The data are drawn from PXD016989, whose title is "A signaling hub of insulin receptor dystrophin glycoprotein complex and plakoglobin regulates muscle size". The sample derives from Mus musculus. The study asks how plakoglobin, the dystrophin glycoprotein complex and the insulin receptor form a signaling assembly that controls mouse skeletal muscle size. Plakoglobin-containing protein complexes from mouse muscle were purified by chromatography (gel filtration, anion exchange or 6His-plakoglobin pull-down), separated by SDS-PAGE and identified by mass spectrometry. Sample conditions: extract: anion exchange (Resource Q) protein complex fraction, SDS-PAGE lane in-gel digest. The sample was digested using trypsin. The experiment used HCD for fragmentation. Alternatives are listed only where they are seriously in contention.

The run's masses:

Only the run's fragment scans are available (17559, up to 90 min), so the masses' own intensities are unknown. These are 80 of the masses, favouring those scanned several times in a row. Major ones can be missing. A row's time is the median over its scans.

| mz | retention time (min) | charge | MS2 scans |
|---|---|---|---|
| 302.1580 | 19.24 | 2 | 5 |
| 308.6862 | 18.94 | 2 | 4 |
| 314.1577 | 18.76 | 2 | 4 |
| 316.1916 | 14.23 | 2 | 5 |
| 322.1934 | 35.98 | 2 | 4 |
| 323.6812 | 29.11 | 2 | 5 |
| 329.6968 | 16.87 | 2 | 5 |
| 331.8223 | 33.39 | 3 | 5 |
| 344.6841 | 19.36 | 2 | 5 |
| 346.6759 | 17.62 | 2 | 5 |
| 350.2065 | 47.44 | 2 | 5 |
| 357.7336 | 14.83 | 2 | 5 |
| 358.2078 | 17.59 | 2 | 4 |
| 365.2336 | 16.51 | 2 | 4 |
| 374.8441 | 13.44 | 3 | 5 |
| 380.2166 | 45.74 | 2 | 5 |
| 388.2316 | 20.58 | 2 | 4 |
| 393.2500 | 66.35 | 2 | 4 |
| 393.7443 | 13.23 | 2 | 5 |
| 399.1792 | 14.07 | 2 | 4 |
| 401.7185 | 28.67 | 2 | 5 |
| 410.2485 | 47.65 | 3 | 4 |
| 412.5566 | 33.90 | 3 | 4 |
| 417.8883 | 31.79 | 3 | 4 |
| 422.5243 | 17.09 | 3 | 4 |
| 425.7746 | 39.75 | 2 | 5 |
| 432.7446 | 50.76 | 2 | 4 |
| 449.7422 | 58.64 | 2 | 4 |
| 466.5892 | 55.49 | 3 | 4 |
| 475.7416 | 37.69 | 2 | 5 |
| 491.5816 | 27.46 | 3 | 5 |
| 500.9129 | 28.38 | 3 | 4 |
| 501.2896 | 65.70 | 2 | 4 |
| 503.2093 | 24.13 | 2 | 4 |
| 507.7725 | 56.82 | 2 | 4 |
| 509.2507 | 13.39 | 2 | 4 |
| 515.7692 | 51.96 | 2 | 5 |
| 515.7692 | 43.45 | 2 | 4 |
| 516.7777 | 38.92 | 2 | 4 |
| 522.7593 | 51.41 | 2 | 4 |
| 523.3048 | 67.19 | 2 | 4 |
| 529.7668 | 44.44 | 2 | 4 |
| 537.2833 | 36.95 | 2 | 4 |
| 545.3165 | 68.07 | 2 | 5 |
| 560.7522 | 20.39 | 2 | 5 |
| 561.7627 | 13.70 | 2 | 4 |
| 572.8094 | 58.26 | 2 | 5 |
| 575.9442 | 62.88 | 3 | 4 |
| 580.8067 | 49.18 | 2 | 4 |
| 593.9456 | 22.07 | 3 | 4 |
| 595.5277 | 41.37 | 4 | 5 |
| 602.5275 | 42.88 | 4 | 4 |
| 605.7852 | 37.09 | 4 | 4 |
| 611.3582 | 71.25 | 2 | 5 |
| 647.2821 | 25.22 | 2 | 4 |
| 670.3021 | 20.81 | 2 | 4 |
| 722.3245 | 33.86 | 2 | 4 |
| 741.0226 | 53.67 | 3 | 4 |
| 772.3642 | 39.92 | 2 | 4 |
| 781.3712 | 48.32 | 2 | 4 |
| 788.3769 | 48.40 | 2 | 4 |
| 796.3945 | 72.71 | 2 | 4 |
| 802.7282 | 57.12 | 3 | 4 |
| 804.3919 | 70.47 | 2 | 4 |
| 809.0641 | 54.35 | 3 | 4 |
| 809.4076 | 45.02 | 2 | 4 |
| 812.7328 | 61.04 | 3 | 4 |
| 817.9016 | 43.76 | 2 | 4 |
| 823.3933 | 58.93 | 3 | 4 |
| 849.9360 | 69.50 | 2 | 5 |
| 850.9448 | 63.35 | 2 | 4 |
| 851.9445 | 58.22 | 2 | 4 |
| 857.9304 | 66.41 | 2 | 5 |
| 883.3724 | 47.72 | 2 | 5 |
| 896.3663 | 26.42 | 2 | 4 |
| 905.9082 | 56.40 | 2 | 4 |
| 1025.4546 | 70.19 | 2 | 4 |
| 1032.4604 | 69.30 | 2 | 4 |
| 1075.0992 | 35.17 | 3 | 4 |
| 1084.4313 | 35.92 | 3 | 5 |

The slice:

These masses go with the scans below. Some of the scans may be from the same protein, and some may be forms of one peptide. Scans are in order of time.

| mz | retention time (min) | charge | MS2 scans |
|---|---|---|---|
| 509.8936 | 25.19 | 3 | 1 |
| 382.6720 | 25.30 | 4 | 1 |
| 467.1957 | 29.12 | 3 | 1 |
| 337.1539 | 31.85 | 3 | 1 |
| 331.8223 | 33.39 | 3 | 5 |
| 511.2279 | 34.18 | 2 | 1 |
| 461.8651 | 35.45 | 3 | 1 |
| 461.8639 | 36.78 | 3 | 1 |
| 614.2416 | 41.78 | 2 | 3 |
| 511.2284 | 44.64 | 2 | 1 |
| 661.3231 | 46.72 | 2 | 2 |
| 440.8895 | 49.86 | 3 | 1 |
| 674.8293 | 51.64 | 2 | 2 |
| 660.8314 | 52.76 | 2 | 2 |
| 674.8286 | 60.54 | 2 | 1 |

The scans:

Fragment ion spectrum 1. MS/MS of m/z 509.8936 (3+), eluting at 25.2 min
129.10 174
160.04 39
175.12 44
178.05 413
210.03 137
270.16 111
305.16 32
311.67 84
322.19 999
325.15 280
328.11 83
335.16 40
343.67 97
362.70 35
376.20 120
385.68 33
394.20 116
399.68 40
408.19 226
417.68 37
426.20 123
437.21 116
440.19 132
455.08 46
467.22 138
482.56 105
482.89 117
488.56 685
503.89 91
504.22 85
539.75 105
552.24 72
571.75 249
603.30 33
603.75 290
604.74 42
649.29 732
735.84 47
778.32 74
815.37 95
Ion assignments: y1 +R 175.12, y2 +F 322.19, y3 +D 437.21, y4 +D 552.24, y5 +P 649.29, y5++ 325.15, b5 603.30, b7++ +M[Oxidation]E 440.19, b10++ +PDD 603.75, y2-NH3 305.16, parent-CH4SO+++ 488.56, parent-H2O+++ 503.89, parent-NH3+++ 504.22, internal-PDD 328.11
Candidate sequences: {"KRNGM[Oxidation]M[Oxidation]EPDDFR": "99%"}
Source protein: Alpha-actinin-3 (Actn3, O88990)

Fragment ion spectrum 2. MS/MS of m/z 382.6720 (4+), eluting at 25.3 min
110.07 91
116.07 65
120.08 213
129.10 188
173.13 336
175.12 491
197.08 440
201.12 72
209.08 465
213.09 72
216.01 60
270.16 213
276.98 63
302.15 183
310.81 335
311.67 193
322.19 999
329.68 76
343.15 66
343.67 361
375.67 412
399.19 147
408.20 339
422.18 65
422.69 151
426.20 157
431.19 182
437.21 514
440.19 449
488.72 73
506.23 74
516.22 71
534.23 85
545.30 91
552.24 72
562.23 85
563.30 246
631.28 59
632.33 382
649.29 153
The same neutral mass as scan 1, at another charge and at about the same time. Recurring here: that scan's b7++, y1, y2, y3, y4 and y5.
Ion assignments: y1 +R 175.12, y2 +F 322.19, y3 +D 437.21, y4 +D 552.24, y5 +P 649.29, b5++ 302.15, b6++ +M[Oxidation] 375.67, b7++ +E 440.19, b8++ +P 488.72, y4-H2O 534.23, y5-H2O 631.28, b7-H2O++ 431.19, internal-PD 213.09, imm. F 120.08
Candidate sequences: {"KRNGM[Oxidation]M[Oxidation]EPDDFR": "99%"}
Source protein: Alpha-actinin-3 (Actn3, O88990)

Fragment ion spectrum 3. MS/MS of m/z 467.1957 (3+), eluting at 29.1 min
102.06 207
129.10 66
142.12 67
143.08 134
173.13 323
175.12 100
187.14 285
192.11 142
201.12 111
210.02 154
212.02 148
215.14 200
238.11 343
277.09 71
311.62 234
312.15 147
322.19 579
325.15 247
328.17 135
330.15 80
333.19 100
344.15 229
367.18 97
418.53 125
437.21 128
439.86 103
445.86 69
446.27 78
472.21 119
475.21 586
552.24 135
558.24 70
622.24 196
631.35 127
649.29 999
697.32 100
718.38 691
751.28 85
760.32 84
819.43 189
Relative to scan 2, the neutral mass is about 128.09 Da lighter. Recurring here: scan 2's y1, y2, y3, y4 and y5. Shifted by that mass, divided by the ion's charge: that scan's b5++ to 238.11 (b4++ here), b6++ to 311.62 (b5++ here).
Ion assignments: y1 +R 175.12, y2 +F 322.19, y3 +D 437.21, y4 +D 552.24, y5 +P 649.29, y5++ 325.15, b3 +RNG 328.17, b4 +M[Oxidation] 475.21, b4++ 238.11, b5 +M[Oxidation] 622.24, b5++ 311.62, b6 +E 751.28, y6-H2O 760.32, b5-CH4SO 558.24, parent-CH4SO+++ 445.86, internal-M[Oxidation]E 277.09, imm. E 102.06
Candidate sequences: {"RNGM[Oxidation]M[Oxidation]EPDDFR": "99%"}
Source protein: Alpha-actinin-3 (Actn3, O88990)

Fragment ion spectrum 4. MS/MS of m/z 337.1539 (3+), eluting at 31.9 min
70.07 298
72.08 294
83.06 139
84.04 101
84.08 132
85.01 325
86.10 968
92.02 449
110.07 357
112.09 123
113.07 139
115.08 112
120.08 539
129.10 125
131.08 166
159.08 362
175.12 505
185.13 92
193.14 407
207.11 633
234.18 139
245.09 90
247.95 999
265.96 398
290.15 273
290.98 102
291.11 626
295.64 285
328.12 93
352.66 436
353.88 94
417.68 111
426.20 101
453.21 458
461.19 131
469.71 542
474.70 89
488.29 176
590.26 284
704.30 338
Ion assignments: y1 +R 175.12, y2 +D 290.15, y4 +H[Oxidation]F 590.26, y4++ 295.64, y5 +N 704.30, y5++ 352.66, y6++ +F 426.20, y7++ +S 469.71, b2 +AS 159.08, y6-NH3++ 417.68, y7-NH3++ 461.19, a2 131.08, imm. H 110.07, imm. R-NH3 112.09, imm. F 120.08
Candidate sequences: {"ASFNH[Oxidation]FDR": "30%"}
Source protein: Alpha-actinin-3 (Actn3, O88990) (or a close relative), if the peptide is right

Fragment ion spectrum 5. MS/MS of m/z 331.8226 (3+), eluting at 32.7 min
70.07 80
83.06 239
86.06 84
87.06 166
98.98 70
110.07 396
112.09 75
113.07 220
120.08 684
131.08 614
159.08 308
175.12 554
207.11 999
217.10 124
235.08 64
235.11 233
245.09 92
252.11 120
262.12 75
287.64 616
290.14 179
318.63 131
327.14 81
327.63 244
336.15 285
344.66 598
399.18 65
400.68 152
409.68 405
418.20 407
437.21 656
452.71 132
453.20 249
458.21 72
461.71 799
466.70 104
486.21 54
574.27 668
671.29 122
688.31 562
Ion assignments: y1 +R 175.12, y2 +D 290.14, y3 +F 437.21, y4 +H 574.27, y4++ 287.64, y5 +N 688.31, y5++ 344.66, y6++ +F 418.20, y7++ +S 461.71, b2 +AS 159.08, y5-NH3 671.29, y5-NH3++ 336.15, y6-NH3++ 409.68, y7-H2O++ 452.71, y7-NH3++ 453.20, a2 131.08, internal-SF-CO 207.11, internal-SF-H2O 217.10, internal-SF 235.11, internal-NH 252.11, internal-FN 262.12, internal-FNH 399.18, internal-SFNH 486.21, imm. N 87.06, imm. H 110.07, imm. R-NH3 112.09, imm. F 120.08
Candidate sequences: {"ASFNHFDR": "99%"}
Source protein: Alpha-actinin-3 (Actn3, O88990) (or a close relative)

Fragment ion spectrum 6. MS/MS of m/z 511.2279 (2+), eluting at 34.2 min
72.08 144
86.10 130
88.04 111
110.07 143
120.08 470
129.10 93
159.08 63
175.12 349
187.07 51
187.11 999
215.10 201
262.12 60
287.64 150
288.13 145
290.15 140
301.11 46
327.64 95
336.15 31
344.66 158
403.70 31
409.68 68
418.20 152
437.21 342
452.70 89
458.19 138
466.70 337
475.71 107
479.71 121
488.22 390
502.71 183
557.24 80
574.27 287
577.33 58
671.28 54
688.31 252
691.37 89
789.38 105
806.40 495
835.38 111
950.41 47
Against scan 5, this peptide measures about 28.00 Da heavier. Shared peaks include that scan's y1, y2, y3, y4, y4++, y5, y5++ and y6++. Moved by the same mass, divided by the ion's charge: scan 5's b2 to 187.07, y7++ to 475.71.
Ion assignments: y1 +R 175.12, y2 +D 290.15, y3 +F 437.21, y4 +H 574.27, y4++ 287.64, y5 +N 688.31, y5++ 344.66, y6 +F 835.38, y6++ 418.20, y7 +S[Formyl] 950.41, y7++ 475.71, b2 +AS[Formyl] 187.07, y4-NH3 557.24, y5-NH3 671.28, y5-NH3++ 336.15, y6-NH3++ 409.68, y7-H2O++ 466.70, a2 159.08, parent-NH3++ 502.71, internal-FN 262.12, imm. D 88.04, imm. H 110.07, imm. F 120.08
Candidate sequences: {"AS[Formyl]FNHFDR": "85%"}
Source protein: Alpha-actinin-3 (Actn3, O88990) (or a close relative)

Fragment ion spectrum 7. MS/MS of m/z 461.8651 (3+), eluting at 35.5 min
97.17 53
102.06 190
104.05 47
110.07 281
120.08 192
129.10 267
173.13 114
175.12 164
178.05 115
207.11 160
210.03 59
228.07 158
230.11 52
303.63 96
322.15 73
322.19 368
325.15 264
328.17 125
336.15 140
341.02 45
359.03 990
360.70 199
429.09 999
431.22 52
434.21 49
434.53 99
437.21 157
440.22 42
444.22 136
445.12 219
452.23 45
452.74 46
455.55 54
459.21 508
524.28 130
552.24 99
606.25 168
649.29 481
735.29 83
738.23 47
Compared with scan 3, the neutral mass is about 15.99 Da lighter. The peaks in common include scan 3's b3, y1, y2, y3, y4, y5 and y5++. Moved by the same mass, divided by the ion's charge: scan 3's b4 to 459.21, b4++ to 230.11, b5 to 606.25, b5++ to 303.63, b6 to 735.29.
Ion assignments: y1 +R 175.12, y2 +F 322.19, y3 +D 437.21, y4 +D 552.24, y5 +P 649.29, y5++ 325.15, b3 +RNG 328.17, b4 +M 459.21, b4++ 230.11, b5 +M[Oxidation] 606.25, b5++ 303.63, b6 +E 735.29, a4 431.22, imm. E 102.06, imm. M 104.05, imm. F 120.08
Candidate sequences: {"RNGMM[Oxidation]EPDDFR": "98%"}
Source protein: Alpha-actinin-3 (Actn3, O88990)

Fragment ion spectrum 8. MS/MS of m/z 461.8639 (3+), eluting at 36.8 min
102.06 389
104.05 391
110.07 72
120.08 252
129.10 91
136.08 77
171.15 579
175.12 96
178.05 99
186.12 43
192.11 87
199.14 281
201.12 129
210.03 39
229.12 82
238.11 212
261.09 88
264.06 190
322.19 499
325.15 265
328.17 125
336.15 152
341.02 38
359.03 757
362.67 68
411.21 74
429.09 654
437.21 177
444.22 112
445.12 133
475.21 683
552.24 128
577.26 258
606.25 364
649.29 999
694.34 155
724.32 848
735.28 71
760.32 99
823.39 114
Same precursor as scan 7. A modification may sit on another residue here, which would move the fragments between the two sites. Recurring here: that scan's b3, b5, y1, y2, y3, y4, y5 and y5++.
Ion assignments: y1 +R 175.12, y2 +F 322.19, y3 +D 437.21, y4 +D 552.24, y5 +P 649.29, y5++ 325.15, b3 +RNG 328.17, b4 +M[Oxidation] 475.21, b4++ 238.11, b5 +M 606.25, y6-H2O 760.32, b4-CH4SO 411.21, internal-ME 261.09, imm. E 102.06, imm. M 104.05, imm. F 120.08
Candidate sequences: {"RNGM[Oxidation]MEPDDFR": "98%"}
Source protein: Alpha-actinin-3 (Actn3, O88990)

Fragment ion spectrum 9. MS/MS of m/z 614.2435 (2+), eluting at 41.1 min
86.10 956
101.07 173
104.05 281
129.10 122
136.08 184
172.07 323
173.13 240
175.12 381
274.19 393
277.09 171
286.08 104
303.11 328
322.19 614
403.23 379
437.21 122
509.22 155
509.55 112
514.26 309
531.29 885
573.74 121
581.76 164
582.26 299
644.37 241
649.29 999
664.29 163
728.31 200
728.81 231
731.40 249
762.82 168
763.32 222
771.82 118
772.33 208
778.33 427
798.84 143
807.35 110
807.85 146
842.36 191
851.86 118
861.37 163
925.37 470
Against scan 8, the neutral mass is about 156.10 Da lighter. Recurring here: that scan's y1, y2, y3 and y5. Moved by the same mass: that scan's b3 to 172.07 (b2 here).
Ion assignments: y1 +R 175.12, y2 +F 322.19, y3 +D 437.21, y5 +PD 649.29, y6 +E 778.33, y7 +M[Oxidation] 925.37, b2 +NG 172.07, b3 +M 303.11, y7-CH4SO 861.37, b3-NH3 286.08, imm. M 104.05
Candidate sequences: {"NGMM[Oxidation]EPDDFR": "99%"}
Source protein: Alpha-actinin-3 (Actn3, O88990)

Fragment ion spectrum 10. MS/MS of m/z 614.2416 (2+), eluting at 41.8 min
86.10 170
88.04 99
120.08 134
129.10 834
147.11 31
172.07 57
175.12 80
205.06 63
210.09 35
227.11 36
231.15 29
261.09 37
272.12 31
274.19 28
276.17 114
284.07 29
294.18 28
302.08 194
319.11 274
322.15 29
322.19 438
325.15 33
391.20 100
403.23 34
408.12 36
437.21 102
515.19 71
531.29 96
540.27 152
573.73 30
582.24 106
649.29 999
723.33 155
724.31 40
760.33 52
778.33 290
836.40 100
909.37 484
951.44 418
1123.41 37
The same precursor as scan 9. A modification may sit on another residue here, which would move the fragments between the two sites. The peaks in common include scan 9's b2, y1, y2, y3, y5 and y6.
Ion assignments: y1 +R 175.12, y2 +F 322.19, y3 +D 437.21, y5 +PD 649.29, y5++ 325.15, y6 +E 778.33, y7 +M 909.37, b2 +NG 172.07, b3 +M[Oxidation] 319.11, y6-H2O 760.33, b3-NH3 302.08, b5-CH4SO 515.19, parent-CH4SO++ 582.24, internal-GM[Oxidation] 205.06, internal-ME 261.09, internal-M[Oxidation]ME 408.12, imm. D 88.04, imm. F 120.08
Candidate sequences: {"NGM[Oxidation]MEPDDFR": "99%"}
Source protein: Alpha-actinin-3 (Actn3, O88990)

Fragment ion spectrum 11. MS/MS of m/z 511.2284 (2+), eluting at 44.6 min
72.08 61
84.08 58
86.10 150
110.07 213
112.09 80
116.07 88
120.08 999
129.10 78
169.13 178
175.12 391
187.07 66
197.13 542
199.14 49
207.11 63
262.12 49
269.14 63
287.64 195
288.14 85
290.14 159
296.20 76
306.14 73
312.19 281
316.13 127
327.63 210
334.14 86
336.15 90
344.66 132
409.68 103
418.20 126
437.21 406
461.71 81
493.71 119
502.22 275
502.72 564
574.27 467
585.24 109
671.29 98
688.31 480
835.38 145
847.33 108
Same precursor as scan 6, but 10 min later. A modification may sit on another residue here, which would move the fragments between the two sites. Shared peaks include that scan's y2, y3, y4, y4++, y5, y5++, y6 and y6++.
Ion assignments: y1 +R 175.12, y2 +D 290.14, y3 +F 437.21, y4 +H 574.27, y4++ 287.64, y5 +N 688.31, y5++ 344.66, y6 +F 835.38, y6++ 418.20, y7++ +S 461.71, b2 +[Formyl]-AS 187.07, b3 +F 334.14, b5 +NH 585.24, b7 +FD 847.33, y5-NH3 671.29, y5-NH3++ 336.15, y6-NH3++ 409.68, b3-H2O 316.13, a3 306.14, parent-H2O++ 502.22, parent-NH3++ 502.72, internal-FN 262.12, imm. H 110.07, imm. R-NH3 112.09, imm. F 120.08
Candidate sequences: {"[Formyl]-ASFNHFDR": "85%"}
Source protein: Alpha-actinin-3 (Actn3, O88990) (or a close relative)

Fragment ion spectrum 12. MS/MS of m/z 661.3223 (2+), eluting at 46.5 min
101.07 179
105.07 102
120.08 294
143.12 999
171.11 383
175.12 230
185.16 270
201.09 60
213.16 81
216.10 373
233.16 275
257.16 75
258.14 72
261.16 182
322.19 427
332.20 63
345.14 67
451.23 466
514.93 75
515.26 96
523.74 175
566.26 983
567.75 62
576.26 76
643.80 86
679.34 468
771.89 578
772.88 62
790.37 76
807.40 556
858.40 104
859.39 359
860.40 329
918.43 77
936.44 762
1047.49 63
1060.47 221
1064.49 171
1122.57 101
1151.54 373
Ion assignments: y1 +R 175.12, y2 +F 322.19, y3 +E 451.23, y4 +N[Deamidated] 566.26, y5 +L 679.34, y6 +Q 807.40, y7 +E 936.44, y8 +Q 1064.49, y9 +S 1151.54, y9++ 576.26, b2 +GL 171.11, b3 +S 258.14, y6-NH3 790.37, y7-H2O 918.43, y8-H2O++ 523.74, y9-NH3++ 567.75, a2 143.12, internal-SQ 216.10, internal-SQE 345.14, imm. Q 101.07, imm. F 120.08
Candidate sequences: {"GLSQEQLN[Deamidated]EFR": "99%"}
Source protein: Alpha-actinin-3 (Actn3, O88990)

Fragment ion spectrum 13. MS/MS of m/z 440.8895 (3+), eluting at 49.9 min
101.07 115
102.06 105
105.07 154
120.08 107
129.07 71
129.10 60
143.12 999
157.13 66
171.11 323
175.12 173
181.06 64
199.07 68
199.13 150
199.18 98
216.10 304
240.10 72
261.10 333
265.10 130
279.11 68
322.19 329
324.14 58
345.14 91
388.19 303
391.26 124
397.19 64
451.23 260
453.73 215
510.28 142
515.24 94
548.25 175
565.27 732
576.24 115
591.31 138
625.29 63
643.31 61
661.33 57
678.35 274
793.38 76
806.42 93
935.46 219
Compared with scan 12, this peptide measures about 0.98 Da lighter. The peaks in common include scan 12's b2, y1, y2 and y3. Moved by the same mass: scan 12's y4 to 565.27, y5 to 678.35, y6 to 806.42, y7 to 935.46.
Ion assignments: y1 +R 175.12, y2 +F 322.19, y3 +E 451.23, y4 +N 565.27, y5 +L 678.35, y6 +Q 806.42, y7 +E 935.46, b2 +GL 171.11, b5 +SQE 515.24, b6 +Q 643.31, y4-NH3 548.25, y5-NH3 661.33, b6-H2O 625.29, a2 143.12, internal-SQ 216.10, internal-SQE 345.14, imm. Q 101.07, imm. E 102.06, imm. F 120.08
Candidate sequences: {"GLSQEQLNEFR": "99%"}
Source protein: Alpha-actinin-3 (Actn3, O88990)

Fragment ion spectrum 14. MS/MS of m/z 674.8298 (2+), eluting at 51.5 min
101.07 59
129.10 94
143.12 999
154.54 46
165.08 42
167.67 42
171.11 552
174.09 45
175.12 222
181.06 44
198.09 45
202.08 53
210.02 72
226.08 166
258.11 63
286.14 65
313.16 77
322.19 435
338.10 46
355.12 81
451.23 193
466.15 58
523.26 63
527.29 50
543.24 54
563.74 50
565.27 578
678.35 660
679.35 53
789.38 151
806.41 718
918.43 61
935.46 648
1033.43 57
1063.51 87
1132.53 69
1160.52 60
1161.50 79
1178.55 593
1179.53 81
Relative to scan 13, the neutral mass is about 28.00 Da heavier. Recurring here: scan 13's b2, y1, y2, y3, y4, y5, y6 and y7. Moved by the same mass: scan 13's b5 to 543.24.
Ion assignments: y1 +R 175.12, y2 +F 322.19, y3 +E 451.23, y4 +N 565.27, y5 +L 678.35, y6 +Q 806.41, y7 +E 935.46, y8 +Q 1063.51, y9 +S[Formyl] 1178.55, b2 +GL 171.11, b3 +S[Formyl] 286.14, b5 +QE 543.24, y6-NH3 789.38, y7-NH3 918.43, y8-H2O++ 523.26, y9-H2O 1160.52, a2 143.12, internal-QE 258.11, imm. Q 101.07
Candidate sequences: {"GLS[Formyl]QEQLNEFR": "90%"}
Source protein: Alpha-actinin-3 (Actn3, O88990)

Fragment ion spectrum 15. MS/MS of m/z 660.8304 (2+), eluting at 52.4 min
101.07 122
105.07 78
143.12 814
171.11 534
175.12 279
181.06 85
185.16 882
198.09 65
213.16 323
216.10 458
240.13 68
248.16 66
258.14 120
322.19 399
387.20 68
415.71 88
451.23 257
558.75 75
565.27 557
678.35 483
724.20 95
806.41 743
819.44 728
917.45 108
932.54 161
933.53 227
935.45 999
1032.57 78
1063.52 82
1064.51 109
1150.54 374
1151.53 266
The same neutral mass as scan 13, in a different charge state, but 3 min later. Recurring here: that scan's b2, y1, y2, y3, y4, y5, y6 and y7.
Ion assignments: y1 +R 175.12, y2 +F 322.19, y3 +E 451.23, y4 +N 565.27, y5 +L 678.35, y6 +Q 806.41, y7 +E 935.45, y8 +Q 1063.52, y9 +S 1150.54, b2 +GL 171.11, b3 +S 258.14, y7-H2O 917.45, b3-H2O 240.13, a2 143.12, internal-SQ-H2O 198.09, internal-SQ 216.10, imm. Q 101.07, y8 M+1 1064.51
Candidate sequences: {"GLSQEQLNEFR": "99%"}
Source protein: Alpha-actinin-3 (Actn3, O88990)

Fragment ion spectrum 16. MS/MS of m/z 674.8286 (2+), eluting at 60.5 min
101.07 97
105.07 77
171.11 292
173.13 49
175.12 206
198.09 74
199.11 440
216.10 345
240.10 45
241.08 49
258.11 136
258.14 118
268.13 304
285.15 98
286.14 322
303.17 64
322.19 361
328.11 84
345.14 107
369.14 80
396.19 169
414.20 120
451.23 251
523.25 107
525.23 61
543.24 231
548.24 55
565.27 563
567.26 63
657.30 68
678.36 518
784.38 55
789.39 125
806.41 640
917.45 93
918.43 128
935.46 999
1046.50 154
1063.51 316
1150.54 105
The same precursor as scan 14, but 9 min later. A modification may sit on another residue here, which would move the fragments between the two sites. The peaks in common include that scan's y1, y2, y3, y4, y5, y6, y7 and y8.
Ion assignments: y1 +R 175.12, y2 +F 322.19, y3 +E 451.23, y4 +N 565.27, y5 +L 678.36, y6 +Q 806.41, y7 +E 935.46, y8 +Q 1063.51, y9 +S 1150.54, b2 +[Formyl]-GL 199.11, b3 +S 286.14, b4 +Q 414.20, b5 +E 543.24, b7 +QL 784.38, y4-NH3 548.24, y6-NH3 789.39, y7-H2O 917.45, y7-NH3 918.43, y8-NH3 1046.50, y8-H2O++ 523.25, y9-NH3++ 567.26, b3-H2O 268.13, b4-H2O 396.19, b5-H2O 525.23, a2 171.11, a3 258.14, internal-SQ-H2O 198.09, internal-SQ 216.10, internal-QE-H2O 240.10, internal-QE 258.11, internal-SQE 345.14, imm. Q 101.07
Candidate sequences: {"[Formyl]-GLSQEQLNEFR": "90%"}
Source protein: Alpha-actinin-3 (Actn3, O88990)

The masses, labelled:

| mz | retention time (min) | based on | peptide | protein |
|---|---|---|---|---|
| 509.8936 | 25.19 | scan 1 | KRNGM[Oxidation]M[Oxidation]EPDDFR | Actn3 |
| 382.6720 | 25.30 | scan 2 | KRNGM[Oxidation]M[Oxidation]EPDDFR | Actn3 |
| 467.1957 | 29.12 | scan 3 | RNGM[Oxidation]M[Oxidation]EPDDFR | Actn3 |
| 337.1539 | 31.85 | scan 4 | ASFNH[Oxidation]FDR (only a guess) | Actn3 (or a close relative), if the peptide is right |
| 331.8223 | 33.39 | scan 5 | ASFNHFDR | Actn3 (or a close relative) |
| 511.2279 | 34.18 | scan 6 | AS[Formyl]FNHFDR | Actn3 (or a close relative) |
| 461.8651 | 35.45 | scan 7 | RNGMM[Oxidation]EPDDFR | Actn3 |
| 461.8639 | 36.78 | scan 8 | RNGM[Oxidation]MEPDDFR | Actn3 |
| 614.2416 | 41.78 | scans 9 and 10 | NGM[Oxidation]MEPDDFR | Actn3 |
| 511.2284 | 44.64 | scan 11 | [Formyl]-ASFNHFDR | Actn3 (or a close relative) |
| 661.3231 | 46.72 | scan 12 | GLSQEQLN[Deamidated]EFR | Actn3 |
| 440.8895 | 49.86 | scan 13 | GLSQEQLNEFR | Actn3 |
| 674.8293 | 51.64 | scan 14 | GLS[Formyl]QEQLNEFR | Actn3 |
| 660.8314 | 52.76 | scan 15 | GLSQEQLNEFR | Actn3 |
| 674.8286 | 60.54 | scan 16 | [Formyl]-GLSQEQLNEFR | Actn3 |

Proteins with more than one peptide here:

- Scans 1, 2, 3, 5, 6, 7, 8, 9, 10, 11, 12, 13, 14, 15 and 16: 5 peptides of Alpha-actinin-3 (Actn3, O88990). These scans cover residues 755-785 of its 900 residues. 1 of the peptides could also come from a close relative. Scan 4 may belong here too.